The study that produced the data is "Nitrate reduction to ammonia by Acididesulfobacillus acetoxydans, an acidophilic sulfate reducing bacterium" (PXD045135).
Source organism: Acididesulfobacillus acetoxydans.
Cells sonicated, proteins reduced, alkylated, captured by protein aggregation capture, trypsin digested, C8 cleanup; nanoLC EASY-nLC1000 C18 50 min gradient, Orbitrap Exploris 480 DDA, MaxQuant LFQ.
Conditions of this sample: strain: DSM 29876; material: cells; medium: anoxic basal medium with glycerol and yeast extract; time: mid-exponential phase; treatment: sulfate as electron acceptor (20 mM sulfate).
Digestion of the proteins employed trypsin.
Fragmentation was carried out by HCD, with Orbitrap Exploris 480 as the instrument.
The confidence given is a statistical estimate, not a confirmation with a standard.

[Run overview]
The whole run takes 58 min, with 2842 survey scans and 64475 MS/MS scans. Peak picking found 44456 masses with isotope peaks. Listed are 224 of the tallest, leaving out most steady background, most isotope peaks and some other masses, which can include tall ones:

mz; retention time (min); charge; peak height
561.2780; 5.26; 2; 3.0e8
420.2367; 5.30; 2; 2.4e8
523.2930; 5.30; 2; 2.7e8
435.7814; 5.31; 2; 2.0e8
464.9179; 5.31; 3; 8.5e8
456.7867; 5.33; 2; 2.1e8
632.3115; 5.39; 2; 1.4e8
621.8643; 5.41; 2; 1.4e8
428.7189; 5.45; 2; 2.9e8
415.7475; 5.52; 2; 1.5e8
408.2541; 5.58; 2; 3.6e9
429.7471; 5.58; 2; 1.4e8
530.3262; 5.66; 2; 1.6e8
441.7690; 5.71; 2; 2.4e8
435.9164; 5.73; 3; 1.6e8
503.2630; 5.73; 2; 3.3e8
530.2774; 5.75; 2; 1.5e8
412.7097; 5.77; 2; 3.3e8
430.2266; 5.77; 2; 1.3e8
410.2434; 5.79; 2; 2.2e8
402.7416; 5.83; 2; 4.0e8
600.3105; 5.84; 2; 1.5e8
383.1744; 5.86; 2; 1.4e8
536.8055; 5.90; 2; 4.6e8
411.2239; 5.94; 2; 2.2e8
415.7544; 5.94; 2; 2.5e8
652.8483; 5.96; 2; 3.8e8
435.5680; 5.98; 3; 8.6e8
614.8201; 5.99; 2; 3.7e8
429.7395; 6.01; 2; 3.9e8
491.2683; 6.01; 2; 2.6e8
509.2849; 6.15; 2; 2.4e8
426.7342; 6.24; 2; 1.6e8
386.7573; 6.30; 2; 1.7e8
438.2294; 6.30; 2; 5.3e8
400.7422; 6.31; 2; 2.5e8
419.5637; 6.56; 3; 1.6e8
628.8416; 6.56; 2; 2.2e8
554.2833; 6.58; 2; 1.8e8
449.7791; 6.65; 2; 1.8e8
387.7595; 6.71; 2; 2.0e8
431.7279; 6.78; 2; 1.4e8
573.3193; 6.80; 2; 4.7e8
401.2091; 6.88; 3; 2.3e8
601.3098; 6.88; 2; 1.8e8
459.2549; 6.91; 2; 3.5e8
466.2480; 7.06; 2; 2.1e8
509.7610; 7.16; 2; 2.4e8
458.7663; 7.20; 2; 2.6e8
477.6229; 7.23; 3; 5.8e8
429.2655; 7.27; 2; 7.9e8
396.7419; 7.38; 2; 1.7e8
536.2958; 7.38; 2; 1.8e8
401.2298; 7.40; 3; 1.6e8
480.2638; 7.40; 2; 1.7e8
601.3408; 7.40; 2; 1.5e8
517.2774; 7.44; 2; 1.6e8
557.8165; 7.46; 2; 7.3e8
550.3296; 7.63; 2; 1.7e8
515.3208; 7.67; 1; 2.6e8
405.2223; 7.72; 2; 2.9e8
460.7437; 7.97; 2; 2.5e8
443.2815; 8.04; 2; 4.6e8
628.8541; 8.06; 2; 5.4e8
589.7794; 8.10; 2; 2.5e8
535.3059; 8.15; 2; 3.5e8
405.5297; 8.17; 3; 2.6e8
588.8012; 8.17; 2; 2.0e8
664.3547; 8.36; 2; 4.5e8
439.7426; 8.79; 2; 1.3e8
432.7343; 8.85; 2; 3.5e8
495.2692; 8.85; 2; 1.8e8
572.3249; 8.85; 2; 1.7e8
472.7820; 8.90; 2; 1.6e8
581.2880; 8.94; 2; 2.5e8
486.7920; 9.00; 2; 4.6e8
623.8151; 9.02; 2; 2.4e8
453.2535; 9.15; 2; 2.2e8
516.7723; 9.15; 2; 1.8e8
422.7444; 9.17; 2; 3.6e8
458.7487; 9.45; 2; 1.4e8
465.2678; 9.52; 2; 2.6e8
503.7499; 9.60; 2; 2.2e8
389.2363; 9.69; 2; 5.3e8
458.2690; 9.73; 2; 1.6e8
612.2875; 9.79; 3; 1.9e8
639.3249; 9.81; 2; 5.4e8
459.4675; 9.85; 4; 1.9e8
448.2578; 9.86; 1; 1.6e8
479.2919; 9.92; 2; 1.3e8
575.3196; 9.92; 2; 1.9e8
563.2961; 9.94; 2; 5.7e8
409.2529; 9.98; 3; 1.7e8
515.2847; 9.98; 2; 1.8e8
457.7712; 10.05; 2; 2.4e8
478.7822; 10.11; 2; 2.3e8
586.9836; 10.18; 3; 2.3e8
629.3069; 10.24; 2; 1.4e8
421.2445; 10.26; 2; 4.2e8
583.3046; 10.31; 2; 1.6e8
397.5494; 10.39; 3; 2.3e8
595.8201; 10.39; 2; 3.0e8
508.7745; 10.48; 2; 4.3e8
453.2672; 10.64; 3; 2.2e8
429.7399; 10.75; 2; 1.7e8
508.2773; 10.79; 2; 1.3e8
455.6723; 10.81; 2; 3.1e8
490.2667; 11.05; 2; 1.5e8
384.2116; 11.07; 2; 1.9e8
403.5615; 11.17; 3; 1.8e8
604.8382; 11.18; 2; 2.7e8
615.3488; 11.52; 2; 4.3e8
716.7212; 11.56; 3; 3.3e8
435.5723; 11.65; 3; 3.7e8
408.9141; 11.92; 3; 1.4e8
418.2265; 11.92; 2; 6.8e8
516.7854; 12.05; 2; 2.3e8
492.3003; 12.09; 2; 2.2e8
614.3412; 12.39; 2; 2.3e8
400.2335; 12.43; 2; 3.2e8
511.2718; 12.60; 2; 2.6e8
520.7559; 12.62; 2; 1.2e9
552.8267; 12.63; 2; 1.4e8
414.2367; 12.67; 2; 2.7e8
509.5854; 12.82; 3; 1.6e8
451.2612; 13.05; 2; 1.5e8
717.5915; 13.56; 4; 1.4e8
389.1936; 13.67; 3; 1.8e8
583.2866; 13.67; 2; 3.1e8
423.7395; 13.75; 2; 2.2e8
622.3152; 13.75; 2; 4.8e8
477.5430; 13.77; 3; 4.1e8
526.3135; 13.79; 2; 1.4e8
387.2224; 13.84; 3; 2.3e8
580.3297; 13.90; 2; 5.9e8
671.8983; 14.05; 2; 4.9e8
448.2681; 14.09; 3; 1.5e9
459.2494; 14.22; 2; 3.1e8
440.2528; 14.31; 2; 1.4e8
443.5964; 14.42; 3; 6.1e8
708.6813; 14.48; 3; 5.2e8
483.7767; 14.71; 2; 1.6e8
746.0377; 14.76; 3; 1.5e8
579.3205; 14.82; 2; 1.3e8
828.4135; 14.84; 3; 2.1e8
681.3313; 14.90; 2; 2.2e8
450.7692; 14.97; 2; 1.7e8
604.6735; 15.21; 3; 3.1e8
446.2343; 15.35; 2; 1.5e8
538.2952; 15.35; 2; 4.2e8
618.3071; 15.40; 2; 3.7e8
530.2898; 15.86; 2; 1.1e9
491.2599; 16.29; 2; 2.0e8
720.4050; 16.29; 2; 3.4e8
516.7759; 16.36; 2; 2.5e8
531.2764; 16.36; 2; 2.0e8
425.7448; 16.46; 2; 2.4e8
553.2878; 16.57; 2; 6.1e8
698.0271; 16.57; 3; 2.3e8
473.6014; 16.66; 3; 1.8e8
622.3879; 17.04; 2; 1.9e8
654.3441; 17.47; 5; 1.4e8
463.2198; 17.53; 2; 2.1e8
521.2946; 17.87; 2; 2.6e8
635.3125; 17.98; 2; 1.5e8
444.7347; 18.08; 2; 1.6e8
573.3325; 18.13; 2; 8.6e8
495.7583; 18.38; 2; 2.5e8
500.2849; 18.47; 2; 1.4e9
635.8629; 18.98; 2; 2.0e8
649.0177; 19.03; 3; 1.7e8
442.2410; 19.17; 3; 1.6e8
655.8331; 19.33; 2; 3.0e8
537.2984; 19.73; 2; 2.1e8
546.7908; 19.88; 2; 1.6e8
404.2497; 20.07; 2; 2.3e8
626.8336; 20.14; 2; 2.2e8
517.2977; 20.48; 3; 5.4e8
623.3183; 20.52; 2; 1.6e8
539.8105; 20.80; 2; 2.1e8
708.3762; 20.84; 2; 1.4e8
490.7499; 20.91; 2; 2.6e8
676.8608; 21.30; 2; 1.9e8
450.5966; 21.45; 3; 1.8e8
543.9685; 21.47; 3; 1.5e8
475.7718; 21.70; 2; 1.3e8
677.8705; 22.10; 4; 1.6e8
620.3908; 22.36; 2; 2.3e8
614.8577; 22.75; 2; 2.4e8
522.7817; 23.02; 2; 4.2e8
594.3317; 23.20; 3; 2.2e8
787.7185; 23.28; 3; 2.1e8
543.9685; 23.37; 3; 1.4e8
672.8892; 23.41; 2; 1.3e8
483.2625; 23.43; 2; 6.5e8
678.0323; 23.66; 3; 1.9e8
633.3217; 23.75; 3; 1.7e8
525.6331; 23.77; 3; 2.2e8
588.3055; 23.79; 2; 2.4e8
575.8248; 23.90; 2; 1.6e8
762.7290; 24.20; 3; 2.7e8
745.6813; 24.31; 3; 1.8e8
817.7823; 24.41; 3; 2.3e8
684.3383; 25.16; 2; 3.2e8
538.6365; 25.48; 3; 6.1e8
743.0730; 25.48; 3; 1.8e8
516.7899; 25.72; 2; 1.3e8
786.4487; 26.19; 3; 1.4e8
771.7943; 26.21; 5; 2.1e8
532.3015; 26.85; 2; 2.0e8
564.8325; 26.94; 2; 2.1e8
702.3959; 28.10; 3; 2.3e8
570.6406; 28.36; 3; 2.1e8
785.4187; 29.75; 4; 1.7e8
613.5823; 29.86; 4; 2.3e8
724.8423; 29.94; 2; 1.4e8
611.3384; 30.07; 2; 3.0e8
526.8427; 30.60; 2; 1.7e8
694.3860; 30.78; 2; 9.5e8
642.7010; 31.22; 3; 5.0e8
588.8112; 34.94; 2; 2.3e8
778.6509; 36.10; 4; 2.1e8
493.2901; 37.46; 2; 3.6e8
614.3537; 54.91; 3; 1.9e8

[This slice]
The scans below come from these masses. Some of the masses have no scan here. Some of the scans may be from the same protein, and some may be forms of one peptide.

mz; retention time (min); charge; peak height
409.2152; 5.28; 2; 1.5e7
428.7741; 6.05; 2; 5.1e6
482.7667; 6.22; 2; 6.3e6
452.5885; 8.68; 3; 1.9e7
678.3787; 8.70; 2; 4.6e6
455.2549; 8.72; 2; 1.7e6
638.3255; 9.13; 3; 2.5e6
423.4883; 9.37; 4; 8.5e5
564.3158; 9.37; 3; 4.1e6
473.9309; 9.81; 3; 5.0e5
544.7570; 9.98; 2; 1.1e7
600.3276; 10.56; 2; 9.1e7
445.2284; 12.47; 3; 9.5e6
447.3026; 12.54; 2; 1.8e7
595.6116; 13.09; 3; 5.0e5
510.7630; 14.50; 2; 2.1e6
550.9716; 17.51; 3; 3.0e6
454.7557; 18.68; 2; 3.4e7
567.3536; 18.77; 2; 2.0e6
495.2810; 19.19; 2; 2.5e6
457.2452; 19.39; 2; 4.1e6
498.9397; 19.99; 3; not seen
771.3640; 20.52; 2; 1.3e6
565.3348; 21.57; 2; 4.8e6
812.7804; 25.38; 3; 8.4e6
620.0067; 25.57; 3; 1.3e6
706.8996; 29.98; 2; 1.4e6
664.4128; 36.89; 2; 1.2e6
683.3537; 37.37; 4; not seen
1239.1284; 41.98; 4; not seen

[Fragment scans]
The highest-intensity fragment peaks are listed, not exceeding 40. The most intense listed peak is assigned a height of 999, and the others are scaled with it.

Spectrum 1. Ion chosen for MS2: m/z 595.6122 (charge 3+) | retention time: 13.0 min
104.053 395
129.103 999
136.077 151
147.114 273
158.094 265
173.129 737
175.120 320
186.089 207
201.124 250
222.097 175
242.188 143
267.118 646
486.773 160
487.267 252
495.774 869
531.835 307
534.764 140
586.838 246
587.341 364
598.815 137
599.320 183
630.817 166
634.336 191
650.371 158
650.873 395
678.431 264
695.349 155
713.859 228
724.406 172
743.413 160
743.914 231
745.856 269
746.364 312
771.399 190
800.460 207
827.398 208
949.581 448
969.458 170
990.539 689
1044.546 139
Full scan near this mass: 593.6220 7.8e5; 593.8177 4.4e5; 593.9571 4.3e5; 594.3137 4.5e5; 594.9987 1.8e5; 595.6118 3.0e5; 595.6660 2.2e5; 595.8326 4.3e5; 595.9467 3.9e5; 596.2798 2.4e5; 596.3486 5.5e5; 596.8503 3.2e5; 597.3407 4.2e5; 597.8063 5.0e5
Identified fragments:
mz,ion
104.05,imm M
136.08,imm Y
158.09,y1-NH3
175.12,y1
267.12,a2
487.27,y4
598.82,y10-CH4SO++
599.32,y10-CH4SO++ iso1
630.82,y10++
634.34,y5
713.86,y12-CH4SO++
745.86,y12++
746.36,y12++ iso1
771.40,y6
827.40,y13++
969.46,y8-CH4SO
Leading candidate: MYTEKVM(ox)DHFTNPR
Estimated confidence: near certain, 99%

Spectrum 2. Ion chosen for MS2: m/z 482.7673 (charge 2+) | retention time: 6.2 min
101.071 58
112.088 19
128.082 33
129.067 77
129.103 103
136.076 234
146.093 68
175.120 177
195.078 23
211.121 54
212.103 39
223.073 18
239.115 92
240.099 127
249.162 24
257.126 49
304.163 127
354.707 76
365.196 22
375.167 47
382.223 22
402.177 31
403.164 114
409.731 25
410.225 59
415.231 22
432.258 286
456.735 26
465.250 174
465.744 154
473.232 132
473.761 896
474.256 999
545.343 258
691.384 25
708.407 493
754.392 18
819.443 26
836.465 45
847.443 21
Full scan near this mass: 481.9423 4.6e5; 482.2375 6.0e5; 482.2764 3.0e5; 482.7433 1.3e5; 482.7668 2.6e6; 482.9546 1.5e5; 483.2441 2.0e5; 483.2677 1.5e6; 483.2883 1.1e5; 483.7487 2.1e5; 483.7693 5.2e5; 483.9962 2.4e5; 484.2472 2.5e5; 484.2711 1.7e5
Identified fragments:
mz,ion
101.07,a1
112.09,imm R-NH3
136.08,imm Y
175.12,y1
239.12,b2-H2O
240.10,b2-NH3
257.13,b2
304.16,y2
354.71,y5++
402.18,b3-H2O
403.16,b3-NH3
409.73,y6-H2O++
410.23,y6-NH3++
415.23,y3-NH3
432.26,y3
473.76,precursor-H2O++
474.26,precursor-NH3++
545.34,y4
691.38,y5-NH3
708.41,y5
819.44,y6-NH3
836.47,y6
Leading candidate: QQYLKER
Estimated confidence: near certain, 99%

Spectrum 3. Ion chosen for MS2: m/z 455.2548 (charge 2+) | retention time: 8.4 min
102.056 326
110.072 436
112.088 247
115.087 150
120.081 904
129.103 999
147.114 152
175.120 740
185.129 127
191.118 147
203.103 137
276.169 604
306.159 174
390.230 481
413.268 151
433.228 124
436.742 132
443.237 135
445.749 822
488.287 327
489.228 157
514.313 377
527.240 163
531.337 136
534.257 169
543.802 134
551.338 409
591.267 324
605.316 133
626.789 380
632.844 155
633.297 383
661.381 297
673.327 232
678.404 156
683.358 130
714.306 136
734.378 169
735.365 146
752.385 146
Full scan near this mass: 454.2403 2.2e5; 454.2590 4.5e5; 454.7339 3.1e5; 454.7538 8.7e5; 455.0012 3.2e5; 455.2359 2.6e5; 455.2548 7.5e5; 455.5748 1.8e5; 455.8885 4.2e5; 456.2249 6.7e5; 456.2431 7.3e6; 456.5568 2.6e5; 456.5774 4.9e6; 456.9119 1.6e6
Identified fragments: none
Leading candidate: unidentified

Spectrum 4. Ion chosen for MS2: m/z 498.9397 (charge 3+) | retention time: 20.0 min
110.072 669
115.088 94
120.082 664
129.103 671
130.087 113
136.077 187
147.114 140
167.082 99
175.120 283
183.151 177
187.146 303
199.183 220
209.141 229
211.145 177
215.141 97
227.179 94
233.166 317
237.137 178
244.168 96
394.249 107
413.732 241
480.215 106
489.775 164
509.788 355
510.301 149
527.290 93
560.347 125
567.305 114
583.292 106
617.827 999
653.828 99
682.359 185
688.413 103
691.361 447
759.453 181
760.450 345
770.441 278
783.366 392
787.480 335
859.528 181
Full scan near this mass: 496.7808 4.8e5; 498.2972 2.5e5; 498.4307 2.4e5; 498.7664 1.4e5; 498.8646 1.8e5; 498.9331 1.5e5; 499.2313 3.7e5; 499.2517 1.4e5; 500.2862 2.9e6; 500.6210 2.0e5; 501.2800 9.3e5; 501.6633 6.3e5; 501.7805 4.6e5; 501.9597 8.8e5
Identified fragments:
mz,ion
120.08,imm F
175.12,y1
233.17,a2
509.79,y9++
567.31,y10++
617.83,y11++
682.36,y12-H2O++
691.36,y12++
Leading candidate: IFTDSTTVADRLR
Estimated confidence: very likely, 90%

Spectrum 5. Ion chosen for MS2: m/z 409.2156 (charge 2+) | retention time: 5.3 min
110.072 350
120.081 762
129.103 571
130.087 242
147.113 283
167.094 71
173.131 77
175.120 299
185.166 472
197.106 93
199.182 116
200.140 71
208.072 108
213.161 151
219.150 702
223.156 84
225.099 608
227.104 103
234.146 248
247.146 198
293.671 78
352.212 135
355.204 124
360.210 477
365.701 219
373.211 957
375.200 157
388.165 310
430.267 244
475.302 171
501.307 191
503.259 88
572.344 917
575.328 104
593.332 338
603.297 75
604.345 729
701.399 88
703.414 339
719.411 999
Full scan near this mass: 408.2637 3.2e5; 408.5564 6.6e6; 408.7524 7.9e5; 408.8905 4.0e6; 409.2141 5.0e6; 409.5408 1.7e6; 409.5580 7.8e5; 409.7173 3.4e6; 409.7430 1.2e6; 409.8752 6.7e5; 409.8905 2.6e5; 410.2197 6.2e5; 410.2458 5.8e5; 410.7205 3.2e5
Identified fragments:
mz,ion
110.07,imm H
129.10,y1-H2O
130.09,y1-NH3
147.11,y1
197.11,a2
225.10,b2
234.15,y2
365.70,y6++
388.17,b3
430.27,y4
593.33,y5
Leading candidate: SHYPVSK
Estimated confidence: near certain, 99%
Looks chimeric with: VFAKPEK (2+, m/z 409.74): b2 247.15, y3 373.21, y4 501.31, y5 572.34, y6 719.41

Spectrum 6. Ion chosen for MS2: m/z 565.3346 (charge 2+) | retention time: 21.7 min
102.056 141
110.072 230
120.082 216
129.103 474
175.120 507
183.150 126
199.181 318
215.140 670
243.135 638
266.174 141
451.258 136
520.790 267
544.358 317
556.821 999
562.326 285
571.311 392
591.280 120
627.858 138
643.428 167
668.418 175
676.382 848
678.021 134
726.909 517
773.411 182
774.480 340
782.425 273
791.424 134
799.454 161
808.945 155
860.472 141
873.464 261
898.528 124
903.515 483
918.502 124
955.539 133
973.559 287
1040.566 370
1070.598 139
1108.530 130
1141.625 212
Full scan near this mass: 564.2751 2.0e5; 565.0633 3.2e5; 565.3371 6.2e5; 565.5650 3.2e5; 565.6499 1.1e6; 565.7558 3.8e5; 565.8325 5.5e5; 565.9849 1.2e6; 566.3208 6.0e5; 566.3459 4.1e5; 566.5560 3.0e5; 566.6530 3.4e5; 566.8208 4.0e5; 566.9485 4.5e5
Identified fragments:
mz,ion
102.06,imm E
175.12,y1
556.82,precursor-NH3++
591.28,y5
668.42,b6
782.43,b7-NH3
799.45,b7
860.47,y8
898.53,b8
955.54,b9
973.56,y9
Leading candidate: RLVGLEMVGR
Estimated confidence: near certain, 99%

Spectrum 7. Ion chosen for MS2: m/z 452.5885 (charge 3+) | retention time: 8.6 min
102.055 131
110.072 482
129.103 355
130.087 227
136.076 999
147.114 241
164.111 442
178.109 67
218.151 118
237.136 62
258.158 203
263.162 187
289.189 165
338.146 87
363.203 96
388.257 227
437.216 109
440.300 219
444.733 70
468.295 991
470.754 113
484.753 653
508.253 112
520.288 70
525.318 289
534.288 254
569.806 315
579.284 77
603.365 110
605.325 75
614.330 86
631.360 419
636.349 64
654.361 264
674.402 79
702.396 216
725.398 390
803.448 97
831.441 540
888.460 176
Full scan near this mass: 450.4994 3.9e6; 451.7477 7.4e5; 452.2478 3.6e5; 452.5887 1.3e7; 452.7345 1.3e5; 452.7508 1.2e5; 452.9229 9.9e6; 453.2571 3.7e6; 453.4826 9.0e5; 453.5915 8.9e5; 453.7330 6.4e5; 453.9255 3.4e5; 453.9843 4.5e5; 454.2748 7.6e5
Identified fragments:
mz,ion
102.06,imm E
110.07,imm H
129.10,y1-H2O
130.09,y1-NH3
136.08,imm Y
147.11,y1
178.11,b3++
218.15,y2
237.14,HV internal
258.16,b2
263.16,y5++
289.19,y3
338.15,AEH internal
363.20,y7++
388.26,y4
437.22,AEHV internal
440.30,a4
444.73,y8++
468.30,b4
484.75,b8++
525.32,y5
534.29,b9++
569.81,b10++
603.37,a5
605.33,b11++
614.33,b5-NH3
631.36,b5
636.35,y6-H2O
654.36,y6
674.40,a6
702.40,b6
725.40,y7
803.45,a7
831.44,b7
888.46,y8
Leading candidate: RTPLYAEHVAAK
Estimated confidence: near certain, 99%

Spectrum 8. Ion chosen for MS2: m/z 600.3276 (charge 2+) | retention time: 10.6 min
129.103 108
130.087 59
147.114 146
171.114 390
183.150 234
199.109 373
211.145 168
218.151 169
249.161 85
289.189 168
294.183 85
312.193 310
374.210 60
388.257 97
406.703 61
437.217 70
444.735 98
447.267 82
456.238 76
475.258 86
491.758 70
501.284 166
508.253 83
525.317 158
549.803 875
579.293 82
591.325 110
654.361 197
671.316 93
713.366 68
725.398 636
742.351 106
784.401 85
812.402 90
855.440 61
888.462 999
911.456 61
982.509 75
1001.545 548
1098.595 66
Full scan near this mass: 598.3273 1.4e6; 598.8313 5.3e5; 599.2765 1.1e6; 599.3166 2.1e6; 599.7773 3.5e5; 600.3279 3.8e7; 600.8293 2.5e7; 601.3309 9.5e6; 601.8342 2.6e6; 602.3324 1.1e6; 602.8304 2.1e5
Compared with scan 7, this peptide measures about 156.10 Da lighter. Shared peaks include that scan's y2, y3, y4, y5, y6, y7, y8 and y8++. Shifted by that mass, divided by the ion's charge: that scan's b4 to 312.19 (b3 here), b5 to 475.26 (b4 here), b8++ to 406.70 (b7++ here), b9++ to 456.24 (b8++ here), b10++ to 491.76 (b9++ here).
Identified fragments:
mz,ion
129.10,y1-H2O
130.09,y1-NH3
147.11,y1
171.11,a2
183.15,PL-CO internal
199.11,b2
211.15,PL internal
218.15,y2
289.19,y3
294.18,b3-H2O
312.19,b3
374.21,PLY internal
388.26,y4
406.70,b7++
437.22,AEHV internal
444.74,y8++
456.24,b8++
475.26,b4
491.76,b9++
525.32,y5
549.80,y10++
591.33,precursor-H2O++
654.36,y6
725.40,y7
784.40,a7
812.40,b7
888.46,y8
982.51,b9
1001.55,y9
1098.60,y10
Leading candidate: TPLYAEHVAAK
Estimated confidence: near certain, 99%

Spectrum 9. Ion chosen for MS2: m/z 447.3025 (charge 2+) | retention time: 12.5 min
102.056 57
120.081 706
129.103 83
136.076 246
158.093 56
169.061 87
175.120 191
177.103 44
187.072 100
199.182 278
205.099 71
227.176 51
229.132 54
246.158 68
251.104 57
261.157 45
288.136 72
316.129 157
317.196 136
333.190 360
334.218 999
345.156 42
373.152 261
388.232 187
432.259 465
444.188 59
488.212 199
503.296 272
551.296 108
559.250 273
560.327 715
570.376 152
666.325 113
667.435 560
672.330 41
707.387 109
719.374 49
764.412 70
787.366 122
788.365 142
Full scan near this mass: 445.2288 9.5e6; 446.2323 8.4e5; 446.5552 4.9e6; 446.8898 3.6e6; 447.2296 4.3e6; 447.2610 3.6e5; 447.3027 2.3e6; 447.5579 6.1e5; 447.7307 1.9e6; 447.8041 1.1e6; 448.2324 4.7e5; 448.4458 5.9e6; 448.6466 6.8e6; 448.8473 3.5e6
Identified fragments:
mz,ion
158.09,y1-NH3
175.12,y1
199.18,a2
227.18,b2
334.22,y6++
570.38,y5
667.44,y6
Leading candidate: LIPGLKPR
Estimated confidence: very likely, 85%
Looks chimeric with: SREDAIDYAAAR (3+, m/z 446.55): y2 246.16, y3 317.20, y4 388.23, b4 488.21, y5 551.30, b5 559.25, y6 666.33, b7 787.37

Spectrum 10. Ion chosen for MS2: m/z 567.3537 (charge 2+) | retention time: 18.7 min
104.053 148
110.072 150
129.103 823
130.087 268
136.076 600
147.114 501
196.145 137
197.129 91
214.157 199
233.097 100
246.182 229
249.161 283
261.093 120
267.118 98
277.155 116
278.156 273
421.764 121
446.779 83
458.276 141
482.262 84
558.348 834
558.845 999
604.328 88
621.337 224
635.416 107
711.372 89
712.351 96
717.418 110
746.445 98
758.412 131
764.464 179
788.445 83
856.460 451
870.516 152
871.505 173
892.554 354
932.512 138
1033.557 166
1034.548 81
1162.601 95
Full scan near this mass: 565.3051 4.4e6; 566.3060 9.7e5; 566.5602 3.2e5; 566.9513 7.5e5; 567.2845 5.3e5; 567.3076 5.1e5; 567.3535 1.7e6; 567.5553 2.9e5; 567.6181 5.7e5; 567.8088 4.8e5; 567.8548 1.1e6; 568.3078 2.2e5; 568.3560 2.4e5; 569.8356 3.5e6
Identified fragments:
mz,ion
129.10,y1-H2O
130.09,y1-NH3
136.08,imm Y
147.11,y1
214.16,a2
246.18,y2
446.78,y7++
482.26,b4-NH3
558.35,precursor-H2O++
558.85,precursor-NH3++
635.42,y5
746.45,y6-H2O
758.41,b6-NH3
764.46,y6
870.52,b7-H2O
871.51,b7-NH3
892.55,y7
Leading candidate: QIKELYLVK
Estimated confidence: near certain, 99%
Looks chimeric with: IYMEETGSALEEAKK (3+, m/z 566.95): b2 277.16, y6 717.42, y9 932.51, y10 1033.56, y11 1162.60

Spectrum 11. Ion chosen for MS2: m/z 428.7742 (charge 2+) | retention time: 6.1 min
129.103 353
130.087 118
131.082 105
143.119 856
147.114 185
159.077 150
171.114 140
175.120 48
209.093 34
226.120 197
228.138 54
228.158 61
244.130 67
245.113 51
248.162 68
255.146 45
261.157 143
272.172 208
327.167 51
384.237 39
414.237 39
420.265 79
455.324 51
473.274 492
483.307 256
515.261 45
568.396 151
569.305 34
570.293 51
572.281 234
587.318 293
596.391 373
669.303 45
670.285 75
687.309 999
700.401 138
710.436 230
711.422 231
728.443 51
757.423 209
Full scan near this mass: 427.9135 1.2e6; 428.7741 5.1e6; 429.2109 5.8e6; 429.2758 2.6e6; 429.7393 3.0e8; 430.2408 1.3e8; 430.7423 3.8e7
Identified fragments:
mz,ion
129.10,y1-H2O
130.09,y1-NH3
147.11,y1
244.13,y2-NH3
261.16,y2
384.24,b3
420.27,precursor-NH3++
483.31,b4
568.40,a5
596.39,b5
710.44,b6
Leading candidate: LRNVINK
Estimated confidence: very likely, 95%
Looks chimeric with: TGLNPQTK (2+, m/z 429.74): b2 159.08, y2 248.16, y4 473.27, y5 587.32, y6 700.40, y7 757.42

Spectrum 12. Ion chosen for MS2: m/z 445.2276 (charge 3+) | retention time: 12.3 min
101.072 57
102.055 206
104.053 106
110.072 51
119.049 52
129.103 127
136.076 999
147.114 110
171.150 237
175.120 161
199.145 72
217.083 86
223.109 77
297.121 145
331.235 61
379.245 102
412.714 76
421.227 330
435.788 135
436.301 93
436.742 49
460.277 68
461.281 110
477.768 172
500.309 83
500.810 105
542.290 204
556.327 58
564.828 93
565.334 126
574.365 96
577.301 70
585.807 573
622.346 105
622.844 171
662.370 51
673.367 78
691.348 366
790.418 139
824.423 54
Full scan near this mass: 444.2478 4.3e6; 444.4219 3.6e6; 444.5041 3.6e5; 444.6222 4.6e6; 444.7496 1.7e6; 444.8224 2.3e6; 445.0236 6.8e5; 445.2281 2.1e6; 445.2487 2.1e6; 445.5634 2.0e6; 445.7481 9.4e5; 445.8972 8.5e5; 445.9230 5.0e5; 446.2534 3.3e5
Identified fragments:
mz,ion
102.06,imm E
110.07,imm H
136.08,imm Y
175.12,y1
217.08,SE internal
223.11,a2
412.71,y6-NH3++
421.23,y6++
460.28,y3-H2O
477.77,y7++
542.29,y8++
585.81,y9++
824.42,y6-NH3
Leading candidate: YSEIPEHFRR
Estimated confidence: near certain, 99%

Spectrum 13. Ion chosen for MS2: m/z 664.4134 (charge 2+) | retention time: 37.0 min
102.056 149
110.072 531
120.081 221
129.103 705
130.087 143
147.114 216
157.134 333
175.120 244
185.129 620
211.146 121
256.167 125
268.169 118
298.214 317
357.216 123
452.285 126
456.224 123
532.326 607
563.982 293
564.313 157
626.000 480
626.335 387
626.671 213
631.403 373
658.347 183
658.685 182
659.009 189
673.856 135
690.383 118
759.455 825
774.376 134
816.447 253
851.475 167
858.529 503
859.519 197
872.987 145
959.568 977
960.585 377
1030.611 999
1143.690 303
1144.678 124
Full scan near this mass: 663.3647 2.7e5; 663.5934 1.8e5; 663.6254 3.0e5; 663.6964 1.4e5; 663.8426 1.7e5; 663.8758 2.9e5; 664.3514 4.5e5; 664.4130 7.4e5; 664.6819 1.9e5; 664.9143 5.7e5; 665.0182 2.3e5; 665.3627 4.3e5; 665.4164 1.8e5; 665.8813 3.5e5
Identified fragments:
mz,ion
120.08,imm F
157.13,a2
175.12,y1
185.13,b2
256.17,AIA internal
298.21,b3
357.22,AIAT internal
452.29,b5-H2O
532.33,y4
759.46,y6
858.53,y7
959.57,y8
1030.61,y9
1143.69,y10
Leading candidate: IAIATVQVPFLR
Estimated confidence: near certain, 99%

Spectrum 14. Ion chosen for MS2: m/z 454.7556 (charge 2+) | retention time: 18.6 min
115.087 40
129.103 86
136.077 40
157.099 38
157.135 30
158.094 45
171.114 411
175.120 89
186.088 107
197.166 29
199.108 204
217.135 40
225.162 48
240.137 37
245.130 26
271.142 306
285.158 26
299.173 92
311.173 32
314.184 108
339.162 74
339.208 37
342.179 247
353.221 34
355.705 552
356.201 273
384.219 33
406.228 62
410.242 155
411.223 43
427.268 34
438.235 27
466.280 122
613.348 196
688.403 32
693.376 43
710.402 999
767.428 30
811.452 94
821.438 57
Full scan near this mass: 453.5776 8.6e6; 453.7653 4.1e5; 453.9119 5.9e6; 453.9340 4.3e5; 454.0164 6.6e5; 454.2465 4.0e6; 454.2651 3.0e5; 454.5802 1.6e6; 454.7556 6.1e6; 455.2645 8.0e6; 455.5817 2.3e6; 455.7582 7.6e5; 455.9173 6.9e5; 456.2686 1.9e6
Identified fragments:
mz,ion
136.08,imm Y
158.09,y1-NH3
171.11,a2
175.12,y1
199.11,b2
217.14,PF-CO internal
245.13,PF internal
355.71,y5++
406.23,y6++
466.28,y3
613.35,y4
693.38,y5-NH3
710.40,y5
811.45,y6
Leading candidate: PTPFYKR
Estimated confidence: near certain, 99%

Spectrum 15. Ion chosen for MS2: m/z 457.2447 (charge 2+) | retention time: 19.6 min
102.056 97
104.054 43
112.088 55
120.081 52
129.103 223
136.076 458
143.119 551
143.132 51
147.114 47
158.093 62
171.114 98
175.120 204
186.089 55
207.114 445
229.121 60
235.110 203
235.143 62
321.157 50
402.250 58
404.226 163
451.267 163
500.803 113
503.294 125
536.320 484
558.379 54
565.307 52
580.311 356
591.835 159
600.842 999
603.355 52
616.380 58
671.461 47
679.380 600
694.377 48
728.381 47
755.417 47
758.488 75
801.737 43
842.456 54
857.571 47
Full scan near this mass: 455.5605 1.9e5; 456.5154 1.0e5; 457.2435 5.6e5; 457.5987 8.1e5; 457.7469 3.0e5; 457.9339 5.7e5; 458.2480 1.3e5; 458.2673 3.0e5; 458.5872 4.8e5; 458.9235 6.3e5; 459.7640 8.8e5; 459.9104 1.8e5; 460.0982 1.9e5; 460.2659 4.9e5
Identified fragments:
mz,ion
102.06,imm E
112.09,imm R-NH3
136.08,imm Y
158.09,y1-NH3
175.12,y1
207.11,a2
235.11,b2
321.16,y2-NH3
451.27,y3
580.31,y4
679.38,y5
842.46,y6
Leading candidate: AYVELYR
Estimated confidence: near certain, 99%

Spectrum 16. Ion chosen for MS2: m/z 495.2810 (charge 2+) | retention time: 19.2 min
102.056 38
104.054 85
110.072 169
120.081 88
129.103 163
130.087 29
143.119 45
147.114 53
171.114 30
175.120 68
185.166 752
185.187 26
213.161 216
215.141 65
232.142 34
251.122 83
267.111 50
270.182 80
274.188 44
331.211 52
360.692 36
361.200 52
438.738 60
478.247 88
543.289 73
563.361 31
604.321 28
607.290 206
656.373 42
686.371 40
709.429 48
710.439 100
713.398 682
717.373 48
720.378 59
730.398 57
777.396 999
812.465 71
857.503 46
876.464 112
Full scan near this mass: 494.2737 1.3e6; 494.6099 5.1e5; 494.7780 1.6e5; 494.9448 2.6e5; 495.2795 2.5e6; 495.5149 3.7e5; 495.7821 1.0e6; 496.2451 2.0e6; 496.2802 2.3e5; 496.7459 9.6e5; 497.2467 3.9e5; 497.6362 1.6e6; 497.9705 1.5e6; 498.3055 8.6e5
Identified fragments:
mz,ion
102.06,imm E
104.05,imm M
143.12,GL-CO internal
171.11,GL internal
175.12,y1
185.17,a2
213.16,b2
232.14,y2
270.18,b3
331.21,y3
360.69,y6++
438.74,y8++
478.25,y4
543.29,y5-CH4SO
607.29,y5
656.37,y6-CH4SO
713.40,y7-CH4SO
720.38,y6
777.40,y7
812.47,y8-CH4SO
876.46,y8
Leading candidate: LVGLEM(ox)VGR
Estimated confidence: near certain, 99%

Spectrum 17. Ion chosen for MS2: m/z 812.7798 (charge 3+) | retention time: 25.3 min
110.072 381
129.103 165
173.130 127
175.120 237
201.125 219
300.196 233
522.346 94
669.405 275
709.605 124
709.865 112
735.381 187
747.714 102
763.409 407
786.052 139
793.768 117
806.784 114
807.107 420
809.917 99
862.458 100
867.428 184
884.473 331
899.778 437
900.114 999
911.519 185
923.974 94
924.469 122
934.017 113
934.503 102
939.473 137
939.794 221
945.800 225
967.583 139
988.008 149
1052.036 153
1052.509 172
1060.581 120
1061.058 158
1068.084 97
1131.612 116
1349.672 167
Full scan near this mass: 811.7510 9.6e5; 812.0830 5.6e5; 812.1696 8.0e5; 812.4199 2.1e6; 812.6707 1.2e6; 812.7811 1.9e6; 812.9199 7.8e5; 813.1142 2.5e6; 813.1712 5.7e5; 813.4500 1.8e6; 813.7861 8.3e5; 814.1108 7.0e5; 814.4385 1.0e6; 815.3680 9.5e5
Identified fragments:
mz,ion
175.12,y1
669.41,y7
735.38,b12++
763.41,y15++
806.78,precursor-H2O+++
807.11,precursor-NH3+++
884.47,b15++
911.52,b7
923.97,b16-H2O++
924.47,b16-NH3++
934.02,y18++
967.58,y10
1060.58,y20-NH3++
1131.61,b21++
Leading candidate: LWNRVLESGREEGIQPVGLGAR
Estimated confidence: toss-up, 60%

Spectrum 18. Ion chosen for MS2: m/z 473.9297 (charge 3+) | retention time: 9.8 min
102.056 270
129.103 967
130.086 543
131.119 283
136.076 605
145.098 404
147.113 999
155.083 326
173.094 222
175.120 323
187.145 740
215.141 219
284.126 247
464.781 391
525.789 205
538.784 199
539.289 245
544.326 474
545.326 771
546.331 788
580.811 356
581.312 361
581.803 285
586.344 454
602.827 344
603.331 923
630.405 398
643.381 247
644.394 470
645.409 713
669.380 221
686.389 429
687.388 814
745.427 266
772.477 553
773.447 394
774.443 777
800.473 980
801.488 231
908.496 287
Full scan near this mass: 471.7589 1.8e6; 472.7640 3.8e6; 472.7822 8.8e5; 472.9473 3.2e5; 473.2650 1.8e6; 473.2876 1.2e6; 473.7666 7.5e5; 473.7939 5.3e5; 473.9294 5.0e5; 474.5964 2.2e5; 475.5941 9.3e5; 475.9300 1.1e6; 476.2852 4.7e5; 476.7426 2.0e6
Identified fragments:
mz,ion
129.10,y1-H2O
130.09,y1-NH3
136.08,imm Y
147.11,y1
525.79,y10++
580.81,y11-H2O++
581.31,y11-NH3++
630.41,y6
745.43,y7
908.50,y8
Leading candidate: IQQAAYDGLQGKK
Estimated confidence: very likely, 90%

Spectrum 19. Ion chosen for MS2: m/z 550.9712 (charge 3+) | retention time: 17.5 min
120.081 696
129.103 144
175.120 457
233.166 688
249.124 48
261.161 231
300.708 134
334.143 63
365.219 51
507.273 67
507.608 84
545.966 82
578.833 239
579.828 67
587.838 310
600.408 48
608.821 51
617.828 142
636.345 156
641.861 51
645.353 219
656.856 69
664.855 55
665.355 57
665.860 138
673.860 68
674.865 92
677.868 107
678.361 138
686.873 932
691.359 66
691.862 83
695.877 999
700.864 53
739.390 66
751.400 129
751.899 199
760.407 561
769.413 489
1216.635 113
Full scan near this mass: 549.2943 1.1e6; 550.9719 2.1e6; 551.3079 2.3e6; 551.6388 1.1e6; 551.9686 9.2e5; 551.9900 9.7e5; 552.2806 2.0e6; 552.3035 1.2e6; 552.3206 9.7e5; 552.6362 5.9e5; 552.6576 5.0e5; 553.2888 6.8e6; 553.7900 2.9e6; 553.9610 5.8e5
Compared with scan 4, this peptide measures about 156.09 Da heavier. Shared peaks include scan 4's y1. Shifted by that mass, divided by the ion's charge: that scan's y9++ to 587.84 (y10++ here), y10++ to 645.35 (y11++ here), y11++ to 695.88 (y12++ here), y12++ to 769.41 (y13++ here).
Identified fragments:
mz,ion
120.08,imm F
175.12,y1
233.17,a2
249.12,FT internal
261.16,b2
300.71,y4++
578.83,y10-H2O++
587.84,y10++
600.41,y4
636.35,y11-H2O++
645.35,y11++
686.87,y12-H2O++
695.88,y12++
760.41,y13-H2O++
769.41,y13++
Leading candidate: IFTDSTTVADRLRR
Estimated confidence: very likely, 90%

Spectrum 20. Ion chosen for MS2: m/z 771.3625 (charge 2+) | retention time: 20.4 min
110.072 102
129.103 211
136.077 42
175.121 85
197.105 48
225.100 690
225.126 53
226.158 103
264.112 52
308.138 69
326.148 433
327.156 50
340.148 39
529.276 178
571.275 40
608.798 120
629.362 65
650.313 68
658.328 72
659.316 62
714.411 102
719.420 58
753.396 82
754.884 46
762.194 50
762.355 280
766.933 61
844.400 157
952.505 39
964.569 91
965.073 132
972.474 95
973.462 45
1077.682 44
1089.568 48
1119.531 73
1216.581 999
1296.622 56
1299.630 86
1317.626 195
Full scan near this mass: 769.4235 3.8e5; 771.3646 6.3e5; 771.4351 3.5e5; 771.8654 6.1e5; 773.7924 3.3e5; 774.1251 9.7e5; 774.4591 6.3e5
Identified fragments:
mz,ion
110.07,imm H
175.12,y1
197.11,a2
225.10,b2
308.14,b3-H2O
326.15,b3
529.28,y4
608.80,y9++
650.31,y10-H2O++
659.32,y10++
762.36,precursor-H2O++
844.40,y6
1119.53,y8
1216.58,y9
1299.63,y10-H2O
1317.63,y10
Leading candidate: SHTPFQWEPQER
Estimated confidence: near certain, 99%

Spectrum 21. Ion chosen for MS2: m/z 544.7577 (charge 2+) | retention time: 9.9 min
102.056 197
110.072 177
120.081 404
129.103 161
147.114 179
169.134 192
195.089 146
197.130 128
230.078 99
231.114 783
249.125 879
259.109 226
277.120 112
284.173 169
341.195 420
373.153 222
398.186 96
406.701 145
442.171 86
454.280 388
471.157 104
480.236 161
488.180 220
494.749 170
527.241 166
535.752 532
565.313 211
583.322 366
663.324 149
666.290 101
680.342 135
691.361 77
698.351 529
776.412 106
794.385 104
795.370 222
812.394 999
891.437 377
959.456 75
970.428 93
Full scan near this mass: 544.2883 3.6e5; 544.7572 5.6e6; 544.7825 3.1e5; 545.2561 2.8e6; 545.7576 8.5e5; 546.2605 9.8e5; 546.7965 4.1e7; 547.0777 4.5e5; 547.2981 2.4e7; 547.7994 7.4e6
Identified fragments:
mz,ion
102.06,a1
110.07,imm H
120.08,imm F
129.10,y1-H2O
147.11,y1
195.09,GH internal
230.08,ND internal
249.13,a2
259.11,b2-H2O
277.12,b2
284.17,y2
341.20,y3
373.15,b3-H2O
398.19,y7-NH3++
406.70,y7++
454.28,y4
480.24,y8++
488.18,b4-H2O
535.75,precursor-H2O++
565.31,y5-H2O
583.32,y5
680.34,y6-H2O
698.35,y6
794.39,y7-H2O
795.37,y7-NH3
812.39,y7
959.46,y8
Leading candidate: EFNDELGHK
Estimated confidence: near certain, 99%

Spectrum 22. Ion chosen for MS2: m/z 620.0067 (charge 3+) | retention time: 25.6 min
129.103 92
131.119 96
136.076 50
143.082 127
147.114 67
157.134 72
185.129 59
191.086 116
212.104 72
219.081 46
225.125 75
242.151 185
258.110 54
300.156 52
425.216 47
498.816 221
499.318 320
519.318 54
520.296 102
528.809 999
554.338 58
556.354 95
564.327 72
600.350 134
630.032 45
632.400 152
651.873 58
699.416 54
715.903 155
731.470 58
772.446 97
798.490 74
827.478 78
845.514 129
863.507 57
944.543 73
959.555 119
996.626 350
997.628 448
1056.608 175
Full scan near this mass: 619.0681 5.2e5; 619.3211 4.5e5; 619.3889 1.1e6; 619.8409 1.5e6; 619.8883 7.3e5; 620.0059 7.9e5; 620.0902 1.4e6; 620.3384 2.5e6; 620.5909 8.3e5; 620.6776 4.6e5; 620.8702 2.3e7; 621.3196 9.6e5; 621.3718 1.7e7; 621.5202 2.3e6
Identified fragments:
mz,ion
651.87,y11++
715.90,y12++
772.45,y13++
Leading candidate: GGAEIQAQMLRDALKTR
Estimated confidence: toss-up, 60%
Looks chimeric with: LAPNNVLTSALK (2+, m/z 620.87): y1 147.11, b2 185.13, y5 519.32, y6 632.40, y7 731.47, y8 845.51, y9 959.56, y10 1056.61

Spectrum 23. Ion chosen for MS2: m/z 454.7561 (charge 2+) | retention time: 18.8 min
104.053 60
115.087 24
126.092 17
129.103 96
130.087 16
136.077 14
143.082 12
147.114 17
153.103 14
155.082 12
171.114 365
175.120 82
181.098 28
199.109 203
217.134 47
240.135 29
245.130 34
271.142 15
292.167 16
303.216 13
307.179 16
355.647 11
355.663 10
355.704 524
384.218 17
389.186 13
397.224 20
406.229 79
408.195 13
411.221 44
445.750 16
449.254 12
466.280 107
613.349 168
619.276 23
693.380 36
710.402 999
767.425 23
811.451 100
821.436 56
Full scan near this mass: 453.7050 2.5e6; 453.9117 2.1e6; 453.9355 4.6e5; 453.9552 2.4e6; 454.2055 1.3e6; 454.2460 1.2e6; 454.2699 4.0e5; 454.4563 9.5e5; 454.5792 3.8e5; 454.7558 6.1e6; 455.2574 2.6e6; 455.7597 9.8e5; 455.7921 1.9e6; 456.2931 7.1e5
Same precursor as scan 14 and at about the same time. The peaks in common include scan 14's b2, y1, y3, y4, y5, y5++, y6 and y6++.
Identified fragments:
mz,ion
136.08,imm Y
171.11,a2
175.12,y1
181.10,b2-H2O
199.11,b2
217.13,PF-CO internal
245.13,PF internal
292.17,YK internal
303.22,y2
307.18,y4++
355.70,y5++
397.22,y6-H2O++
406.23,y6++
408.20,PFY internal
445.75,precursor-H2O++
449.25,y3-NH3
466.28,y3
613.35,y4
693.38,y5-NH3
710.40,y5
811.45,y6
Leading candidate: PTPFYKR
Estimated confidence: near certain, 99%

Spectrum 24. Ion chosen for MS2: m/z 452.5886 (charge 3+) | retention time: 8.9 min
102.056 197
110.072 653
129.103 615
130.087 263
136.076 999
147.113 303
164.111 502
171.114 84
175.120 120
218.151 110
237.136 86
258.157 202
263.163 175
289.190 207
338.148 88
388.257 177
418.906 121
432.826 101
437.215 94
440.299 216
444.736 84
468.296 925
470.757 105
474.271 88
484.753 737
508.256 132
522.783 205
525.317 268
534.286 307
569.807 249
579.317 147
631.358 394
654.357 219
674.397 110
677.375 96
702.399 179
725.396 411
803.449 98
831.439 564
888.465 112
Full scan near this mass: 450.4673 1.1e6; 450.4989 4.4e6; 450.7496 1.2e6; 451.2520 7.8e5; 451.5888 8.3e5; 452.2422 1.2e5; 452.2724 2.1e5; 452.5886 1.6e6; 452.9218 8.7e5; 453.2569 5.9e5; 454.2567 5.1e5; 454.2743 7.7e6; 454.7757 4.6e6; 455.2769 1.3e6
Same precursor as scan 7 and at about the same time. Recurring here: scan 7's y3, y4, y5, y5++, y6, y7, y8 and y8++.
Identified fragments:
mz,ion
102.06,imm E
110.07,imm H
129.10,y1-H2O
130.09,y1-NH3
136.08,imm Y
147.11,y1
171.11,VA internal
218.15,y2
237.14,HV internal
258.16,b2
263.16,y5++
289.19,y3
338.15,AEH internal
388.26,y4
437.22,AEHV internal
440.30,a4
444.74,y8++
468.30,b4
484.75,b8++
525.32,y5
534.29,b9++
569.81,b10++
631.36,b5
654.36,y6
702.40,b6
725.40,y7
803.45,a7
831.44,b7
888.47,y8
Leading candidate: RTPLYAEHVAAK
Estimated confidence: near certain, 99%

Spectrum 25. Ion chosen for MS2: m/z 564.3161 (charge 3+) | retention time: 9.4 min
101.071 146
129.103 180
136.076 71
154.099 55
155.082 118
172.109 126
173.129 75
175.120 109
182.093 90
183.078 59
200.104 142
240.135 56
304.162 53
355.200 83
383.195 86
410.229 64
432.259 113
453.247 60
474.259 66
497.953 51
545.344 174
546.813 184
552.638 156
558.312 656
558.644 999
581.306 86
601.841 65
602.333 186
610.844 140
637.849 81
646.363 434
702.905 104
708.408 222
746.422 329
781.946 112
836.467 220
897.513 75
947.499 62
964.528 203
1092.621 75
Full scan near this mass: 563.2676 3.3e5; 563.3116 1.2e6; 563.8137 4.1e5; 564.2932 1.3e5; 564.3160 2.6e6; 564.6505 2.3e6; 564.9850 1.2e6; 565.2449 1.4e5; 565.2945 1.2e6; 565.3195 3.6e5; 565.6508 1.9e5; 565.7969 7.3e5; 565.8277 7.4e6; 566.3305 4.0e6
Compared with scan 2, this peptide measures about 726.41 Da heavier. The peaks in common include that scan's y1, y2, y3, y4, y5 and y6.
Identified fragments:
mz,ion
101.07,a1
136.08,imm Y
172.11,a2
175.12,y1
182.09,b2-H2O
183.08,b2-NH3
200.10,b2
304.16,y2
383.20,b4-NH3
432.26,y3
453.25,b5-H2O
474.26,y7-NH3++
497.95,y12+++
545.34,y4
546.81,y8++
558.31,precursor-H2O+++
558.64,precursor-NH3+++
581.31,b6-H2O
601.84,y9-H2O++
602.33,y9-NH3++
610.84,y9++
637.85,y10-NH3++
646.36,y10++
702.91,y11++
708.41,y5
746.42,y12++
781.95,y13++
836.47,y6
947.50,y7-NH3
964.53,y7
1092.62,y8
Leading candidate: QASLAQKQQYLKER
Estimated confidence: near certain, 99%

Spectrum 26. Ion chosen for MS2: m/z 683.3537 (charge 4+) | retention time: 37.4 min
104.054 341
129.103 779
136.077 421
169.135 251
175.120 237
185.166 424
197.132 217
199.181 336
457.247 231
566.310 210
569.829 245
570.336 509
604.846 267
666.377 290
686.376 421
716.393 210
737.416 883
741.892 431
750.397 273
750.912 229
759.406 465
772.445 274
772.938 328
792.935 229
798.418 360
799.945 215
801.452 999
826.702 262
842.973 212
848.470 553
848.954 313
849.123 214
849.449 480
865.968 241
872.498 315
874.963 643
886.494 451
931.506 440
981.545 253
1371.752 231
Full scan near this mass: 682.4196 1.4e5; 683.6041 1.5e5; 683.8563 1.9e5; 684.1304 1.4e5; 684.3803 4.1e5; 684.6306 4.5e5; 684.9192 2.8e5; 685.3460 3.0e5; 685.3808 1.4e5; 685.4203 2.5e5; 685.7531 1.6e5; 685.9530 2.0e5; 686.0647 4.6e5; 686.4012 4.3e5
Identified fragments:
mz,ion
104.05,imm M
136.08,imm Y
175.12,y1
185.17,a2
457.25,b4-H2O
604.85,y11++
686.38,y12++
741.89,y13-NH3++
750.40,y13++
799.95,y14++
848.47,y15++
981.55,y8
1371.75,y12
Leading candidate: VIDFGGWEMPVQYAGVIEEHKAVR
Estimated confidence: very likely, 90%

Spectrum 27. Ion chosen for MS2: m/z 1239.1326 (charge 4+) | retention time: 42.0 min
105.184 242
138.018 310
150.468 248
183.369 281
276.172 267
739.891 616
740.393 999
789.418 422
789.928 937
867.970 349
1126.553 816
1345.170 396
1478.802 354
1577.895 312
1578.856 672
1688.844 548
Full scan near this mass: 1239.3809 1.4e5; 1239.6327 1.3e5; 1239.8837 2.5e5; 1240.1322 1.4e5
Identified fragments: none
Leading candidate: no confident match

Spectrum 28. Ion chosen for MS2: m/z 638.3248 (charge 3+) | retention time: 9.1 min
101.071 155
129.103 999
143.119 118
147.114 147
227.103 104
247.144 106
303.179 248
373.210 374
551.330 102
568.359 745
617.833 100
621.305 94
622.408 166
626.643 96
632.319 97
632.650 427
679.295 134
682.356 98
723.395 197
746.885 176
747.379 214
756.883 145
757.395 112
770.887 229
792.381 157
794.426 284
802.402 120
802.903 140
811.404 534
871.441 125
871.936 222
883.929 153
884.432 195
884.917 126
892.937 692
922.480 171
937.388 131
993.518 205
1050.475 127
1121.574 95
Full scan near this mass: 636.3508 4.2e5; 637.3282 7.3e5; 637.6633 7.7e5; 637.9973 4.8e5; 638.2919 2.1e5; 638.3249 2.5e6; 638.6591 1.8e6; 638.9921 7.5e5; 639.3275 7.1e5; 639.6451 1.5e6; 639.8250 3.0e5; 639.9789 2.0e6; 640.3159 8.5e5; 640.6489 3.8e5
Identified fragments:
mz,ion
101.07,imm Q
129.10,y1-H2O
147.11,y1
227.10,PE internal
373.21,y3
617.83,y11++
632.32,precursor-H2O+++
632.65,precursor-NH3+++
679.30,b5
682.36,y12++
723.40,y6
746.89,y13++
770.89,b13++
792.38,b6
794.43,y7
802.40,y14-H2O++
802.90,y14-H2O++ iso1
811.40,y14++
883.93,b15++
884.43,y15-NH3++
892.94,y15++
922.48,y8
993.52,y9
1121.57,y10
Leading candidate: KYEEELQAQAGRHPEK
Estimated confidence: near certain, 99%

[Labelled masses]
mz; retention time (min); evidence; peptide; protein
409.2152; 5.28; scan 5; SHYPVSK; gcvT
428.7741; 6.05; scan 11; LRNVINK; Radical SAM domain protein (A0A8S0W1K2)
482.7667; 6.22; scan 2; QQYLKER; Radical SAM domain protein (A0A8S0W1K2)
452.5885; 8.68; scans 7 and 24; RTPLYAEHVAAK; gcvT
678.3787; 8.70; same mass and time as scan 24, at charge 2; RTPLYAEHVAAK; gcvT
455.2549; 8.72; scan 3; no label; -
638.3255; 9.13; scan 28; KYEEELQAQAGRHPEK; glgA
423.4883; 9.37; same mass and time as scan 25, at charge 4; QASLAQKQQYLKER; Radical SAM domain protein (A0A8S0W1K2)
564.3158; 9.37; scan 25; QASLAQKQQYLKER; Radical SAM domain protein (A0A8S0W1K2)
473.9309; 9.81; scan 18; IQQAAYDGLQGKK; Penicillin binding protein transpeptidase domain (A0A8S0WKL6)
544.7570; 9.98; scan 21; EFNDELGHK; glgA
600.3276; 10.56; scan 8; TPLYAEHVAAK; gcvT
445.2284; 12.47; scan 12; YSEIPEHFRR; glgA
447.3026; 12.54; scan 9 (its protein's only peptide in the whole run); LIPGLKPR; Phosphatidylethanolamine N-methyltransferase (A0A8S0WGV4) (rests on one peptide)
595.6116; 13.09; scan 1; MYTEKVM(ox)DHFTNPR; NIF system FeS cluster assembly, NifU-like (A0A8S0Y335)
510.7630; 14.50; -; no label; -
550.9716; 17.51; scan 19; IFTDSTTVADRLRR; Glycosyl transferase, family 1 (A0A8S0W677)
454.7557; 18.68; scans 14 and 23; PTPFYKR; gcvT
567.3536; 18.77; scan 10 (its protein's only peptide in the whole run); QIKELYLVK; DUF1640 domain-containing protein (A0A8S0VY72) (rests on one peptide)
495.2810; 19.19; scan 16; LVGLEM(ox)VGR; gcvT
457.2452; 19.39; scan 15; AYVELYR; glgA
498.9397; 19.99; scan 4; IFTDSTTVADRLR; Glycosyl transferase, family 1 (A0A8S0W677)
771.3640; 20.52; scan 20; SHTPFQWEPQER; Radical SAM domain protein (A0A8S0W1K2)
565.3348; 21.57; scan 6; RLVGLEMVGR; gcvT
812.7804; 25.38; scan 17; LWNRVLESGREEGIQPVGLGAR (uncertain); gcvT, if the peptide is right
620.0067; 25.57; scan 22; GGAEIQAQMLRDALKTR (uncertain); Glycosyl transferase, family 1 (A0A8S0W677), if the peptide is right
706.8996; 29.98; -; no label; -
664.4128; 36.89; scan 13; IAIATVQVPFLR; Glycosyl transferase, family 1 (A0A8S0W677)
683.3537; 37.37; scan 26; VIDFGGWEMPVQYAGVIEEHKAVR; gcvT
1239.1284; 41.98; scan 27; no label; -

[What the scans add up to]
- Scans 2, 11, 20 and 25: 4 peptides of Radical SAM domain protein (DEACI_0050, A0A8S0W1K2). These scans cover residues 382-388 and 461-486 of its 618 residues.
- Scans 4, 13 and 19: 3 peptides of Glycosyl transferase, family 1 (DEACI_0195, A0A8S0W677). These scans cover residues 3-14 and 137-150 of its 346 residues. Scan 22 may belong here too.
- Scans 5, 6, 7, 8, 14, 16, 23, 24 and 26: 7 peptides of Aminomethyltransferase (gcvT, A0A8S0WQU4). These scans cover residues 6-17, 20-43, 291-300, 305-311 and 363-369 of its 374 residues. Scan 17 may belong here too.
- Scans 12, 15, 21 and 28: 4 peptides of Glycogen synthase (glgA, A0A8S0X0U8). These scans cover residues 44-53, 334-349, 355-363 and 467-473 of its 476 residues.